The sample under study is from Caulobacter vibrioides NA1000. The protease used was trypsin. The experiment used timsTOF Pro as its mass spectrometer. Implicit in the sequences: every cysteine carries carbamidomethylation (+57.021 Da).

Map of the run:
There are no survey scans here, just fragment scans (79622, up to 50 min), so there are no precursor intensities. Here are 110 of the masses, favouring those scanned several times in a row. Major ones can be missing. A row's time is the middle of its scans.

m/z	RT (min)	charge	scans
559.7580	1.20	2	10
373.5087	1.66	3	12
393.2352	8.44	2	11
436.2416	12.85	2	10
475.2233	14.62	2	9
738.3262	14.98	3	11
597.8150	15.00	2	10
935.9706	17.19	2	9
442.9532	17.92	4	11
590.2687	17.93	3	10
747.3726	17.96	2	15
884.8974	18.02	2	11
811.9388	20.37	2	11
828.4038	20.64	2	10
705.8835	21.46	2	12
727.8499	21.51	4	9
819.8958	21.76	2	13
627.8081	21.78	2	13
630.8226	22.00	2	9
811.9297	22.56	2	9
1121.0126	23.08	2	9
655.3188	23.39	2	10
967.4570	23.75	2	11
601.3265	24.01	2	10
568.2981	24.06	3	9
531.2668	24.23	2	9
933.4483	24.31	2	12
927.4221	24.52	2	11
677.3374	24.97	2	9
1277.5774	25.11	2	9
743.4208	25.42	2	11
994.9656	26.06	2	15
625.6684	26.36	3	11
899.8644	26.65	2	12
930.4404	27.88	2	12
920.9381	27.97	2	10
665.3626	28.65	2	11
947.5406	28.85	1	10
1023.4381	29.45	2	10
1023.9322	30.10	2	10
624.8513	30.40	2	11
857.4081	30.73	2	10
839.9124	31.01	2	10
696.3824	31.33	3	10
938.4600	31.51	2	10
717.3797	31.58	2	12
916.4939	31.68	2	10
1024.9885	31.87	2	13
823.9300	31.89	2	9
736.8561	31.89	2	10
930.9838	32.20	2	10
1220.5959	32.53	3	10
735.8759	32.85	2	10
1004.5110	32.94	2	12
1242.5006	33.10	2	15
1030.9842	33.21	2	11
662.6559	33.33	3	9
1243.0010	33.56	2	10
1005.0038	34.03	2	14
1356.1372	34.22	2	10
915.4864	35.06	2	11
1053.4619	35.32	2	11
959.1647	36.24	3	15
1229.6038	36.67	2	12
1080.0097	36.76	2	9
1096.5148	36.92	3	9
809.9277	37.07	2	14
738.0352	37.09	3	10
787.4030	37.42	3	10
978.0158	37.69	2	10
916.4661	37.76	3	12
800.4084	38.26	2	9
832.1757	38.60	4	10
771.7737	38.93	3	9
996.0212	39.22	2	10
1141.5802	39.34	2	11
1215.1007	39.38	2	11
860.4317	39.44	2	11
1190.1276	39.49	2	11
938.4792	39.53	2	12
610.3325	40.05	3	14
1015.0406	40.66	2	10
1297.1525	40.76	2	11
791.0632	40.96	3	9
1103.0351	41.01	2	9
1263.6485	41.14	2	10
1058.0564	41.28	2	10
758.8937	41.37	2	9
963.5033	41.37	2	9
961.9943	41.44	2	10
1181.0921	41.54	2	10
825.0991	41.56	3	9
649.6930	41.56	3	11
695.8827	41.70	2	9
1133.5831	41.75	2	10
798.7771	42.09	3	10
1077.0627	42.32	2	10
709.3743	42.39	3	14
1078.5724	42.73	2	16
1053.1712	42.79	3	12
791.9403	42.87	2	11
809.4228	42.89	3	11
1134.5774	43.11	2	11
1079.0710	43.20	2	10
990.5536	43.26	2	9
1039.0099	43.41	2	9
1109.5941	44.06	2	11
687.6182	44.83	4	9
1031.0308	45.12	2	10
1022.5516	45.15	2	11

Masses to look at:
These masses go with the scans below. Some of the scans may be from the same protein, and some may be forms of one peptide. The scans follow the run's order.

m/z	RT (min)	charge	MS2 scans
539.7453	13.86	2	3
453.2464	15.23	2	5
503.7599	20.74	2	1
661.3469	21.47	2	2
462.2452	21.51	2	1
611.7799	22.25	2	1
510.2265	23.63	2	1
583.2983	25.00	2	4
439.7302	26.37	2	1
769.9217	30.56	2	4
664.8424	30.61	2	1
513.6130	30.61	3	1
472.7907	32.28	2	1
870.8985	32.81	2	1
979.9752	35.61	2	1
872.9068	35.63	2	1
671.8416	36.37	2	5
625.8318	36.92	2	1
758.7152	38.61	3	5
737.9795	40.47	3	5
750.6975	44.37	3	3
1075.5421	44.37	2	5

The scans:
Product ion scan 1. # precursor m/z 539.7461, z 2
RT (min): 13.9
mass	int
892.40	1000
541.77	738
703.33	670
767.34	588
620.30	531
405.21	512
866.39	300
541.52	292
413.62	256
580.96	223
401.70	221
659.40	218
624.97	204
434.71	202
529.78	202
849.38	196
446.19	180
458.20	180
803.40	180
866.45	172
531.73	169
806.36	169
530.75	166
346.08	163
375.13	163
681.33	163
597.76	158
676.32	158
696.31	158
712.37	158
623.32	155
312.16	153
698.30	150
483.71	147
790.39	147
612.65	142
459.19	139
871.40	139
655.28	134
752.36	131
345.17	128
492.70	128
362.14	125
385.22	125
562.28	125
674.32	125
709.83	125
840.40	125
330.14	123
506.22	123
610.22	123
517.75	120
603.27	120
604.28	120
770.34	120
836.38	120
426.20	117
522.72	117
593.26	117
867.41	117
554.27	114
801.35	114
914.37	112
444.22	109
ID: DPVM[Oxidation]TNTER, 0.99
Fragment matches: 405.21 is y3, 620.30 is y5, 767.34 is y6, 312.16 is b3, 459.19 is b4, 603.27 is y5-NH3, 703.33 is y6-CH4SO, 849.38 is y7-NH3, 446.19 is TNTE internal

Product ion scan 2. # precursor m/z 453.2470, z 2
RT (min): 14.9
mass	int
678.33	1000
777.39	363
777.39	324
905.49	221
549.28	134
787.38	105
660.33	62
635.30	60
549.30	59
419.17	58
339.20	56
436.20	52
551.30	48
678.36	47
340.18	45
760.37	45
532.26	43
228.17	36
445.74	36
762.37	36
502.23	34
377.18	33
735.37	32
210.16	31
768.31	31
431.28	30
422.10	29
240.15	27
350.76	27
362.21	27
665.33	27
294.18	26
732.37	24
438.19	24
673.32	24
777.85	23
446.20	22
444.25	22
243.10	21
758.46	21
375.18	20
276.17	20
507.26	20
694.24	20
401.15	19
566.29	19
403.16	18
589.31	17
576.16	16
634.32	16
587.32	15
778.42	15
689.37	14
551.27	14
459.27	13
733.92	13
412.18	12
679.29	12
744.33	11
ID: KVEICTR, 0.99
Fragment matches: 276.17 is y2, 436.20 is y3, 549.28 is y4, 678.33 is y5, 777.39 is y6, 228.17 is b2, 419.17 is y3-NH3, 532.26 is y4-NH3, 660.33 is y5-H2O, 760.37 is y6-NH3, 210.16 is b2-H2O, 339.20 is b3-H2O, 340.18 is b3-NH3, 444.25 is precursor-H2O++, 403.16 is EIC internal

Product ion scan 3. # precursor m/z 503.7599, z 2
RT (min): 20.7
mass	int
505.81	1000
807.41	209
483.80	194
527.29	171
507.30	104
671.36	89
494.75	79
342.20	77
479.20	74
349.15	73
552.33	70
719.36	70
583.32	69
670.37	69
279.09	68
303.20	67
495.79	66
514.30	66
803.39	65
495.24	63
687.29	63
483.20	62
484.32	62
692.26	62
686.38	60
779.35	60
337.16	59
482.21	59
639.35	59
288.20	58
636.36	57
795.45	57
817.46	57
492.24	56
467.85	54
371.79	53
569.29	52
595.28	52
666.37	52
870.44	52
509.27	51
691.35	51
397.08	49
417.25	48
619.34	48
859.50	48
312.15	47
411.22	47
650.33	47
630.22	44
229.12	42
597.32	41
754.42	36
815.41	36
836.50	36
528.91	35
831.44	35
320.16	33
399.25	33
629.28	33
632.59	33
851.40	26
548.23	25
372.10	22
ID: QAHYFGVGK, 0.99
Fragment matches: 303.20 is y3, 507.30 is y5, 670.37 is y6, 807.41 is y7, 337.16 is b3, 803.39 is b7, 482.21 is b4-H2O, 483.20 is b4-NH3, 629.28 is b5-H2O, 687.29 is b6-NH3, 494.75 is precursor-H2O++, 495.24 is precursor-NH3++

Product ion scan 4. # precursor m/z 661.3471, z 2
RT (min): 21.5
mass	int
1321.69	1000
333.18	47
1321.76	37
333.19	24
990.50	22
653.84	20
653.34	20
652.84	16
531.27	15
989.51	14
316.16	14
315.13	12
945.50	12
ID: RGPTTYVVDASR, 0.60
Fragment matches: 333.19 is y3, 989.51 is b9, 316.16 is y3-NH3, 652.84 is precursor-NH3++, 1321.69 is precursor, 653.34 is precursor-NH3++ isotope, 653.84 is precursor-NH3++ 2nd isotope

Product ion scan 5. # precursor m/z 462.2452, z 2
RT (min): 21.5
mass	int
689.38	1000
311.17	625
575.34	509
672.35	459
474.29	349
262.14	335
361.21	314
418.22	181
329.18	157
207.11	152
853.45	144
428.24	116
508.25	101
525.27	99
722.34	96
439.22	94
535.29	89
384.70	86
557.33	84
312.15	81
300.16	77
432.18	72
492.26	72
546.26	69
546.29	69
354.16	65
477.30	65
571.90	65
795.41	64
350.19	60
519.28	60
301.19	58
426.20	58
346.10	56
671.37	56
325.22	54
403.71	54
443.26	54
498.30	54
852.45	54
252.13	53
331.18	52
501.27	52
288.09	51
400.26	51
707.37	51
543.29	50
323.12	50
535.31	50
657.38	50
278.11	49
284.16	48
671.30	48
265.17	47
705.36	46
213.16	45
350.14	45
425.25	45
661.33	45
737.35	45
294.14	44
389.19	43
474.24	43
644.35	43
ID: AYNTLVDK, 0.99
Fragment matches: 262.14 is y2, 361.21 is y3, 474.29 is y4, 575.34 is y5, 689.38 is y6, 852.45 is y7, 557.33 is y5-H2O, 671.37 is y6-H2O, 672.35 is y6-NH3, 418.22 is y7-NH3++, 432.18 is b4-H2O, 546.26 is b5-NH3, 207.11 is a2, 213.16 is LV internal, 278.11 is YN internal, 311.17 is NTL-H2O internal, 329.18 is NTL internal

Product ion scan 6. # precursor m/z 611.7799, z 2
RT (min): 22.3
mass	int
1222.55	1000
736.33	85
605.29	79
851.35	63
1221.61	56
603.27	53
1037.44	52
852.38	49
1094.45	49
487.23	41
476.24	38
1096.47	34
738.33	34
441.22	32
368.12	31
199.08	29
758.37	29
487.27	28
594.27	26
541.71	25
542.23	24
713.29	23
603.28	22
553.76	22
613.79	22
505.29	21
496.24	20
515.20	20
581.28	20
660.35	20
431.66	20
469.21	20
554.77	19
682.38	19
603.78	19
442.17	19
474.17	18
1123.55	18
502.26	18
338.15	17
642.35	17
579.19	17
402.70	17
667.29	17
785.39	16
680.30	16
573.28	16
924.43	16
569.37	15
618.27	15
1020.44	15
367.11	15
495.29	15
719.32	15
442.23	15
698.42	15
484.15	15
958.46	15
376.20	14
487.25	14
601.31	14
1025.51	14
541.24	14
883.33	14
ID: KGWDMETAER, 0.99
Fragment matches: 476.24 is y4, 605.29 is y5, 736.33 is y6, 851.35 is y7, 1037.44 is y8, 1094.45 is y9, 487.23 is b4, 618.27 is b5, 469.21 is b4-H2O, 603.27 is precursor-NH3++, 1222.55 is precursor

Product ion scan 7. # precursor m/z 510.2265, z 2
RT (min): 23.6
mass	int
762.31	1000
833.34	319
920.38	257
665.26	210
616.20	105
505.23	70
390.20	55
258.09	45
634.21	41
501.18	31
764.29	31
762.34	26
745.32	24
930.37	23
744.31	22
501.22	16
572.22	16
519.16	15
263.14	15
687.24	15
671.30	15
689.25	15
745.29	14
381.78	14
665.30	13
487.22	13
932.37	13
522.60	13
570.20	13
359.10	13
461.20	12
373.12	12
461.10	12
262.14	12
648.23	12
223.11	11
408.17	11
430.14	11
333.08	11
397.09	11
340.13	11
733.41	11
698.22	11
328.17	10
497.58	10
ID: [Gln->pyro-Glu]-QQM[Oxidation]DKGADK, 0.30
Fragment matches: 262.14 is y2, 390.20 is y4, 762.34 is y7-H2O, 501.22 is precursor-H2O++

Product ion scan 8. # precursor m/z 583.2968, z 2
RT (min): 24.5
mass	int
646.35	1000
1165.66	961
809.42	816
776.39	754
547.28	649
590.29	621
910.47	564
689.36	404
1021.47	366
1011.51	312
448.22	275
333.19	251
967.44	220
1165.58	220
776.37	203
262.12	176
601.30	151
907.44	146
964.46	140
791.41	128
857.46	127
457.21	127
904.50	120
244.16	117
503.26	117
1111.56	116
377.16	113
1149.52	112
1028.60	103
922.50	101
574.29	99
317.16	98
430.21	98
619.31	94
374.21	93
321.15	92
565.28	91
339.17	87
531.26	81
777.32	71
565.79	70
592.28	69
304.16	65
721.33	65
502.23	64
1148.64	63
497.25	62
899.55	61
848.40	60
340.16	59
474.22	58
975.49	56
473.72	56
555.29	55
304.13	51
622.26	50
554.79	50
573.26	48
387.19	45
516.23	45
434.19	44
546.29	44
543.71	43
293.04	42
ID: GPTTYVVDASR, 0.99
Fragment matches: 333.19 is y3, 448.22 is y4, 547.28 is y5, 646.35 is y6, 809.42 is y7, 910.47 is y8, 1011.51 is y9, 554.79 is y10++, 619.31 is b6, 430.21 is y4-H2O, 791.41 is y7-H2O, 497.25 is y9-H2O++, 339.17 is b4-H2O, 502.23 is b5-H2O, 601.30 is b6-H2O, 574.29 is precursor-H2O++, 1165.58 is precursor, 555.29 is y10++ isotope

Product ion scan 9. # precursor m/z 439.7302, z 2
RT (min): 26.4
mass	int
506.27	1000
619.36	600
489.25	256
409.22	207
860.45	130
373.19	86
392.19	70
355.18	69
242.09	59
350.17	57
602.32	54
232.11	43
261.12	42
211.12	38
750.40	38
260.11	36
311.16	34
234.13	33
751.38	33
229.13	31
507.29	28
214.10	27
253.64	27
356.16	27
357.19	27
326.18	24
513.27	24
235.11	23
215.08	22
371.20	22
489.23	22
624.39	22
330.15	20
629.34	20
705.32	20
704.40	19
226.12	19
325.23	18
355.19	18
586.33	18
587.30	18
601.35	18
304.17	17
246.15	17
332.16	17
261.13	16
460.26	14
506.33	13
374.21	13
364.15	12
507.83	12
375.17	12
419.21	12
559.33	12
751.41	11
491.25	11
ID: QMLPYAR, 0.99
Fragment matches: 409.22 is y3, 506.27 is y4, 253.64 is y4++, 619.36 is y5, 750.40 is y6, 260.11 is b2, 373.19 is b3, 229.13 is y2-NH3, 392.19 is y3-NH3, 489.25 is y4-NH3, 242.09 is b2-H2O, 355.18 is b3-H2O, 232.11 is a2, 235.11 is YA internal, 332.16 is PYA internal, 374.21 is LPY internal

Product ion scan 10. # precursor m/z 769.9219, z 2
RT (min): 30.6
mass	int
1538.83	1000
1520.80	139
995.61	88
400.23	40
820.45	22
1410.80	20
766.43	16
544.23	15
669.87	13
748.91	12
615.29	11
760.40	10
ID: EAVEDVILNRPQR, 0.90
Fragment matches: 400.23 is y3, 995.61 is y8, 669.87 is y11++, 544.23 is b5, 766.43 is y6-NH3, 1538.83 is precursor

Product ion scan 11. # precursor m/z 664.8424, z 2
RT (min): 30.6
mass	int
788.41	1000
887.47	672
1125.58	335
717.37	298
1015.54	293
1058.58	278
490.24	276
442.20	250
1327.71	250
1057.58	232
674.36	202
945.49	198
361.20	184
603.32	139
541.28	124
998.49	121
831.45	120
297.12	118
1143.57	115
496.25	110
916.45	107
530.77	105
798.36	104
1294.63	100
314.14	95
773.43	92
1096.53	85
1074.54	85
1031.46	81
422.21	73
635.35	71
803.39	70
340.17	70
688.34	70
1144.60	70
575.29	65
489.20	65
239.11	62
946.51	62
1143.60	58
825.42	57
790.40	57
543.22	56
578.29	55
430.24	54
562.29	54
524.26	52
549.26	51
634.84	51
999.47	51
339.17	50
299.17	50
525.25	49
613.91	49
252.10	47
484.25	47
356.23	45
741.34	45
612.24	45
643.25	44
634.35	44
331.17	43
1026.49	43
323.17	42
ID: GQQQVANLEWR, 0.99
Fragment matches: 361.20 is y2, 490.24 is y3, 603.32 is y4, 717.37 is y5, 788.41 is y6, 887.47 is y7, 1015.54 is y8, 1143.60 is y9, 314.14 is b3, 442.20 is b4, 541.28 is b5, 998.49 is y8-NH3, 1125.58 is y9-H2O, 297.12 is b3-NH3, 484.25 is QQQV internal, 1144.60 is y9 isotope
Likely co-fragmented peptide: VAVLGGGVVGSNAAR [z=2] - 575.29 is y6, 674.36 is y7, 773.43 is y8, 1057.58 is y12

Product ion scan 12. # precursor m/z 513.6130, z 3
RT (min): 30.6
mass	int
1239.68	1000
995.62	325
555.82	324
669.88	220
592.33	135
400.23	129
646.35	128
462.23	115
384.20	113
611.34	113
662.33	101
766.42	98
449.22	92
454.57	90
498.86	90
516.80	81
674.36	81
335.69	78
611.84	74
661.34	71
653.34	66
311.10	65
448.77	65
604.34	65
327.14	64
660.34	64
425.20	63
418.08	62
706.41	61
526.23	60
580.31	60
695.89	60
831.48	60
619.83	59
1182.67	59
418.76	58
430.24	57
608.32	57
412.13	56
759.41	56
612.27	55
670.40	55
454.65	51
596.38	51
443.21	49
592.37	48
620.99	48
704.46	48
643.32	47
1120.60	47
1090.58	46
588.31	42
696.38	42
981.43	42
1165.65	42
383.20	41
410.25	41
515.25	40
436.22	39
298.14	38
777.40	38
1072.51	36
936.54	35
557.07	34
The same neutral mass as scan 10, at another charge and at about the same time. The peaks in common include scan 10's y3, y8 and y11++.
ID: EAVEDVILNRPQR, 0.99
Fragment matches: 400.23 is y3, 335.69 is y5++, 995.62 is y8, 555.82 is y9++, 1239.68 is y10, 669.88 is y11++, 383.20 is y3-NH3, 653.34 is y5-NH3, 766.42 is y6-NH3, 611.34 is y10-H2O++, 611.84 is y10-NH3++, 674.36 is b12-NH3++, 443.21 is VEDV internal

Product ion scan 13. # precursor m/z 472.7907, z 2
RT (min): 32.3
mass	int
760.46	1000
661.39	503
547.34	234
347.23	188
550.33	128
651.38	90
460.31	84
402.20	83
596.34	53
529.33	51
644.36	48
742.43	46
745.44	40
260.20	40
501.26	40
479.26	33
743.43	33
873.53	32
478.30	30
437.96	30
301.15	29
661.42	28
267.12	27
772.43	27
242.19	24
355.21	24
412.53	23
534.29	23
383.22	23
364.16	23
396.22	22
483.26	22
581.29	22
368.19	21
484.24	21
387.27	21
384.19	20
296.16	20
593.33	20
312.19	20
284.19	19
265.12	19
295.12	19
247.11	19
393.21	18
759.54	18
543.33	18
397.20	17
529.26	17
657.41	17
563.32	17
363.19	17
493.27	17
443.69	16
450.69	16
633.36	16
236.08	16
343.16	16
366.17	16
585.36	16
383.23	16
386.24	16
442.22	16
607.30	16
ID: AIVNSISLK, 0.99
Fragment matches: 260.20 is y2, 347.23 is y3, 460.31 is y4, 547.34 is y5, 661.39 is y6, 760.46 is y7, 873.53 is y8, 242.19 is y2-H2O, 529.33 is y5-H2O, 644.36 is y6-NH3, 743.43 is y7-NH3, 402.20 is NSIS internal

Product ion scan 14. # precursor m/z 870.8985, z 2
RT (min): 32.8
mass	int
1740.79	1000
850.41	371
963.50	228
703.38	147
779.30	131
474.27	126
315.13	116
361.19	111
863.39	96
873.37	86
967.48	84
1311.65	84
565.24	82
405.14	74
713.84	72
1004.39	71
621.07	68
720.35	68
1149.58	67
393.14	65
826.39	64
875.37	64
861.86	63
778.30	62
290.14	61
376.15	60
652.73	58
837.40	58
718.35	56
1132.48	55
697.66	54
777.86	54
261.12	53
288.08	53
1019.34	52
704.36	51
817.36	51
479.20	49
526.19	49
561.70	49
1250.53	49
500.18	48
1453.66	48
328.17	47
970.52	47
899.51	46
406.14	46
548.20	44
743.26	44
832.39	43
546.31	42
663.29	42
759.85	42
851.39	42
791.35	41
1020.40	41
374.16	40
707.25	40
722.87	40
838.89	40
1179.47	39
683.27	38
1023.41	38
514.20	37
ID: AAGDDYNAIM[Oxidation]ASALADR, 0.99
Fragment matches: 361.19 is y3, 474.27 is y4, 703.38 is y7, 850.41 is y8, 963.50 is y9, 1311.65 is y12, 713.84 is y13++, 315.13 is b4, 778.30 is b8, 832.39 is y8-H2O, 899.51 is y9-CH4SO, 791.35 is y15-NH3++, 826.39 is y16-H2O++, 873.37 is b9-H2O, 1020.40 is b10-H2O, 1179.47 is b12-NH3, 1740.79 is precursor

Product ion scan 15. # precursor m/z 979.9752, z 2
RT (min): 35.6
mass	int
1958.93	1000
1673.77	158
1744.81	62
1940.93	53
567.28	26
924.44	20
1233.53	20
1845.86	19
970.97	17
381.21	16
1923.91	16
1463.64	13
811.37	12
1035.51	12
ID: LTAPLTEDGHIDEGEYAK, 0.90
Fragment matches: 381.21 is y3, 567.28 is y5, 924.44 is y8, 1233.53 is y11, 1463.64 is y13, 1673.77 is y15, 1744.81 is y16, 1845.86 is y17, 1035.51 is b10, 970.97 is precursor-H2O++, 1958.93 is precursor

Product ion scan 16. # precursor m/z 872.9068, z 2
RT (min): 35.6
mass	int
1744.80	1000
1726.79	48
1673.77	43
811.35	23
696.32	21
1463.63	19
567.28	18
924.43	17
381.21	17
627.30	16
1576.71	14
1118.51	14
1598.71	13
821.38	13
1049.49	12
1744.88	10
Against scan 15, the neutral mass is about 214.14 Da lighter. The peaks in common include scan 15's y3, y5, y8, y13 and y15. Shifted by that mass: that scan's b10 to 821.38 (b8 here).
ID: APLTEDGHIDEGEYAK, 0.99
Fragment matches: 381.21 is y3, 567.28 is y5, 696.32 is y6, 811.35 is y7, 924.43 is y8, 1118.51 is y10, 1463.63 is y13, 1576.71 is y14, 1673.77 is y15, 627.30 is b6, 821.38 is b8, 1049.49 is b10, 1598.71 is b15, 1744.80 is precursor

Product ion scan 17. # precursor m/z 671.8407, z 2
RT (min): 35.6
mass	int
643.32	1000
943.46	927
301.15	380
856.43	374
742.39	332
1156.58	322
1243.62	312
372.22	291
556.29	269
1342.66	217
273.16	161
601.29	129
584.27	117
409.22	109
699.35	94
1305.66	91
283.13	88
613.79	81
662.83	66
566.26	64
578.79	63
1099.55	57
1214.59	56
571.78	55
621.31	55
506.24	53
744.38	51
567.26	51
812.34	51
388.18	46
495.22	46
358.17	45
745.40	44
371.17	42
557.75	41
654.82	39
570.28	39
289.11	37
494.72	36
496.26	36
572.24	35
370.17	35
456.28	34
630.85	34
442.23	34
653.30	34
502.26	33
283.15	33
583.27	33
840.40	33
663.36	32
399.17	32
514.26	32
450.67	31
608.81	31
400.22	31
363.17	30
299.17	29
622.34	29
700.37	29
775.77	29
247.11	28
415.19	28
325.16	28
ID: VSGGVSNVSFSFR, 0.99
Fragment matches: 409.22 is y3, 556.29 is y4, 643.32 is y5, 742.39 is y6, 856.43 is y7, 943.46 is y8, 1099.55 is y10, 1156.58 is y11, 578.79 is y11++, 1243.62 is y12, 301.15 is b4, 400.22 is b5, 601.29 is b7, 700.37 is b8, 570.28 is y11-NH3++, 613.79 is y12-NH3++, 584.27 is b7-NH3, 273.16 is a4, 372.22 is a5, 662.83 is precursor-H2O++, 358.17 is GVSN internal, 388.18 is SNVS internal

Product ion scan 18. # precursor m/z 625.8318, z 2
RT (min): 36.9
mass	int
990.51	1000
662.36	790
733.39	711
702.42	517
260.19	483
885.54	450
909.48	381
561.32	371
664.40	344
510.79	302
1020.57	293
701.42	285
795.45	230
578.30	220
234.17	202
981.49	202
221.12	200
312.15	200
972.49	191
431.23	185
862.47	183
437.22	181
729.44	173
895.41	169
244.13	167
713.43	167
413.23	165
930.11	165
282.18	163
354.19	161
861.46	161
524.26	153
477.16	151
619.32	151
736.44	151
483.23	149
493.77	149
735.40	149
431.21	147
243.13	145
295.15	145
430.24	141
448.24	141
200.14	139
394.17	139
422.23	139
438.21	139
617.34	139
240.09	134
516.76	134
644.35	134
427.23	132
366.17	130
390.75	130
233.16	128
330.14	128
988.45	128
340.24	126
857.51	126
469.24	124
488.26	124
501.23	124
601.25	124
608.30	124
ID: FLEQATLCLR, 0.99
Fragment matches: 448.24 is y3, 561.32 is y4, 662.36 is y5, 733.39 is y6, 861.46 is y7, 431.23 is y7++, 990.51 is y8, 431.21 is y3-NH3, 644.35 is y5-H2O, 422.23 is y7-H2O++, 972.49 is y8-H2O, 501.23 is b4-NH3

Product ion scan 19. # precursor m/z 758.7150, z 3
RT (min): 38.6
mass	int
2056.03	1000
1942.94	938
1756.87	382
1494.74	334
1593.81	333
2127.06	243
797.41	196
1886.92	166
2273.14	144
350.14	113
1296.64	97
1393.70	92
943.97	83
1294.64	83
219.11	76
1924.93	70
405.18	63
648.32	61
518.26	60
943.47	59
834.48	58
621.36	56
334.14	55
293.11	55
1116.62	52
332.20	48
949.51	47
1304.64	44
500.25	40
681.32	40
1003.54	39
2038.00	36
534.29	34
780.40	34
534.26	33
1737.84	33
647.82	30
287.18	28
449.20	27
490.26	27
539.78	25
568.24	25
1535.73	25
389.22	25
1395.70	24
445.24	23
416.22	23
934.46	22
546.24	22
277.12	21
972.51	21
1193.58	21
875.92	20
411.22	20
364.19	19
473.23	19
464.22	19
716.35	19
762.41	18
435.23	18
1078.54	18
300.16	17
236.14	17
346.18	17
ID: FALGEYVTVTDEDGRPLTYK, 0.99
Fragment matches: 411.22 is y3, 621.36 is y5, 834.48 is y7, 949.51 is y8, 1078.54 is y9, 539.78 is y9++, 1193.58 is y10, 1294.64 is y11, 647.82 is y11++, 1393.70 is y12, 1494.74 is y13, 1593.81 is y14, 797.41 is y14++, 1756.87 is y15, 943.47 is y16++, 1942.94 is y17, 648.32 is y17+++, 2056.03 is y18, 2127.06 is y19, 219.11 is b2, 332.20 is b3, 389.22 is b4, 518.26 is b5, 681.32 is b6, 780.40 is b7, 875.92 is b16++, 934.46 is y16-H2O++, 1924.93 is y17-H2O, 2038.00 is y18-H2O, 500.25 is b5-H2O, 490.26 is a5, 293.11 is EY internal, 300.16 is LGE internal, 350.14 is GEY internal, 449.20 is GEYV internal, 943.97 is y16++ isotope

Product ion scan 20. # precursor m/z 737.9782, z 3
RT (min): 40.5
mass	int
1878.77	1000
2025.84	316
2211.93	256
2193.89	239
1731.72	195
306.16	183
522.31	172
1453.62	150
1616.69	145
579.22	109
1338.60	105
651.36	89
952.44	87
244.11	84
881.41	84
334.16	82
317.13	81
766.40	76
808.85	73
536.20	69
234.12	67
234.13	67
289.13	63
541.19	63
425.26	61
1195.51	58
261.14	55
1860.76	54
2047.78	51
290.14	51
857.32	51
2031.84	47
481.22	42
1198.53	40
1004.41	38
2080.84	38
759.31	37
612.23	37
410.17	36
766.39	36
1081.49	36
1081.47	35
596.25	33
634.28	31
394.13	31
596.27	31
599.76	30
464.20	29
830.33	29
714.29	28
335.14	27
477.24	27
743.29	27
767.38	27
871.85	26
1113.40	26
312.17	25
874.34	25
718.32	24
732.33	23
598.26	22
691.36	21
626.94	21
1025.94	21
ID: WFFDYDAADEADDEPLHR, 0.99
Fragment matches: 312.17 is y2, 425.26 is y3, 522.31 is y4, 651.36 is y5, 766.39 is y6, 881.41 is y7, 952.44 is y8, 1081.49 is y9, 634.28 is y11++, 1338.60 is y12, 1453.62 is y13, 1616.69 is y14, 808.85 is y14++, 1731.72 is y15, 1878.77 is y16, 2025.84 is y17, 334.16 is b2, 481.22 is b3, 596.25 is b4, 759.31 is b5, 874.34 is b6, 1860.76 is y16-H2O, 1004.41 is y17-H2O++, 306.16 is a2, 2211.93 is precursor, 394.13 is DYD internal, 410.17 is FFD internal, 541.19 is FDYD internal

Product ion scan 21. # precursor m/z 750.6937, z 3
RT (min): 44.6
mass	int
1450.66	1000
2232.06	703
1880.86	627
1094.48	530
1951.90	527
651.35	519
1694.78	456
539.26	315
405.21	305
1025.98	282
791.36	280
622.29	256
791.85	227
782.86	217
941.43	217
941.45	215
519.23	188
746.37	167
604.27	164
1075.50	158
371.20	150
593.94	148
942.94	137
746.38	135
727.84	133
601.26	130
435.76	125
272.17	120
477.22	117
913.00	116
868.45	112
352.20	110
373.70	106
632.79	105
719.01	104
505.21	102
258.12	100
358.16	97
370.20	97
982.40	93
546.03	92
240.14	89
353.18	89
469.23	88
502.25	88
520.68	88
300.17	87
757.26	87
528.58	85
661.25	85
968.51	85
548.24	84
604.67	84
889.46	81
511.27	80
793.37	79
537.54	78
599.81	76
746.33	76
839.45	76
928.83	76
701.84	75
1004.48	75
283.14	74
ID: QAVAWLMPFMEAEKEGQER, 0.90
Fragment matches: 746.38 is y6, 373.70 is y6++, 1075.50 is y9, 1450.66 is y12, 791.36 is y13++, 1694.78 is y14, 1880.86 is y15, 1951.90 is y16, 1025.98 is y17++, 370.20 is b4, 601.26 is y5-NH3, 352.20 is b4-H2O, 353.18 is b4-NH3, 539.26 is b5-NH3, 502.25 is AWLM internal, 505.21 is PFME internal

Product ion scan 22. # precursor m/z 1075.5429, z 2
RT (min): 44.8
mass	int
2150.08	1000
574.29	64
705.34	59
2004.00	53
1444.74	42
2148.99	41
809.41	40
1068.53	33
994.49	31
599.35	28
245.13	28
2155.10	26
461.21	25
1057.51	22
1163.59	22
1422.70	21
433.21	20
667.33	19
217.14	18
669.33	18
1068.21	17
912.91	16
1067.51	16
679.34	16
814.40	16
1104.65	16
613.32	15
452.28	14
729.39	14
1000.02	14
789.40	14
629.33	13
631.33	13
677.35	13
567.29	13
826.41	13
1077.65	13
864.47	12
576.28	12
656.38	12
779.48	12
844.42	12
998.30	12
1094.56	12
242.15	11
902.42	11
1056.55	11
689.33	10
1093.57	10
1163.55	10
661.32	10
ID: FPQILEDDVVGQAATDLYR, 0.90
Fragment matches: 667.33 is y5, 809.41 is y7, 994.49 is y9, 1093.57 is y10, 1422.70 is y13, 245.13 is b2, 599.35 is b5, 1057.51 is b9, 826.41 is b7-NH3, 217.14 is a2

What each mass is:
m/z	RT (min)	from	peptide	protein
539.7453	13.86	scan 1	DPVM[Oxidation]TNTER	Methionine synthase (A0A0H3CA50)
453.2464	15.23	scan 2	KVEICTR	Methionine synthase (A0A0H3CA50)
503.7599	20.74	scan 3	QAHYFGVGK	Methionine synthase (A0A0H3CA50)
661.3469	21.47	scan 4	RGPTTYVVDASR (uncertain)	Methionine synthase (A0A0H3CA50), if the peptide is right
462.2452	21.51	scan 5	AYNTLVDK	Methionine synthase (A0A0H3CA50)
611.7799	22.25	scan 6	KGWDMETAER	Methionine synthase (A0A0H3CA50)
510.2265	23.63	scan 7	[Gln->pyro-Glu]-QQM[Oxidation]DKGADK (only a guess)	Methionine synthase (A0A0H3CA50), if the peptide is right
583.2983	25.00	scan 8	GPTTYVVDASR	Methionine synthase (A0A0H3CA50)
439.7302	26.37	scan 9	QMLPYAR	Methionine synthase (A0A0H3CA50)
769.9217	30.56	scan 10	EAVEDVILNRPQR	Methionine synthase (A0A0H3CA50)
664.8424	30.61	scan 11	GQQQVANLEWR	Methionine synthase (A0A0H3CA50)
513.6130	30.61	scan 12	EAVEDVILNRPQR	Methionine synthase (A0A0H3CA50)
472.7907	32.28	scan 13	AIVNSISLK	Methionine synthase (A0A0H3CA50)
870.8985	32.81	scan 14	AAGDDYNAIM[Oxidation]ASALADR	Methionine synthase (A0A0H3CA50)
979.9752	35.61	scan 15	LTAPLTEDGHIDEGEYAK	Uncharacterized protein (A0A0H3C9L7)
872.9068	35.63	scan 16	APLTEDGHIDEGEYAK	Uncharacterized protein (A0A0H3C9L7)
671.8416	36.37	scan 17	VSGGVSNVSFSFR	Methionine synthase (A0A0H3CA50)
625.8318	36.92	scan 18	FLEQATLCLR	Methionine synthase (A0A0H3CA50)
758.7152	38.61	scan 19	FALGEYVTVTDEDGRPLTYK	Uncharacterized protein (A0A0H3C9L7)
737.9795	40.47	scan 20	WFFDYDAADEADDEPLHR	Uncharacterized protein (A0A0H3C9L7)
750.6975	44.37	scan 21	QAVAWLMPFMEAEKEGQER	Methionine synthase (A0A0H3CA50)
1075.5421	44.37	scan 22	FPQILEDDVVGQAATDLYR	Methionine synthase (A0A0H3CA50)

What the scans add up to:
- Scans 1, 2, 3, 5, 6, 8, 9, 10, 11, 12, 13, 14, 17, 18, 21 and 22: 15 peptides of Methionine synthase (CCNA_02221, A0A0H3CA50). These scans cover residues 105-113, 119-128, 150-164, 204-223, 267-288, 301-311, 383-401, 511-521, 619-637, 742-758, 850-858 and 871-880 of its 899 residues. Scans 4 and 7 may belong here too.
- Scans 15, 16, 19 and 20: 4 peptides of Uncharacterized protein (CCNA_01520, A0A0H3C9L7). These scans cover residues 29-46, 74-91 and 97-116 of its 124 residues.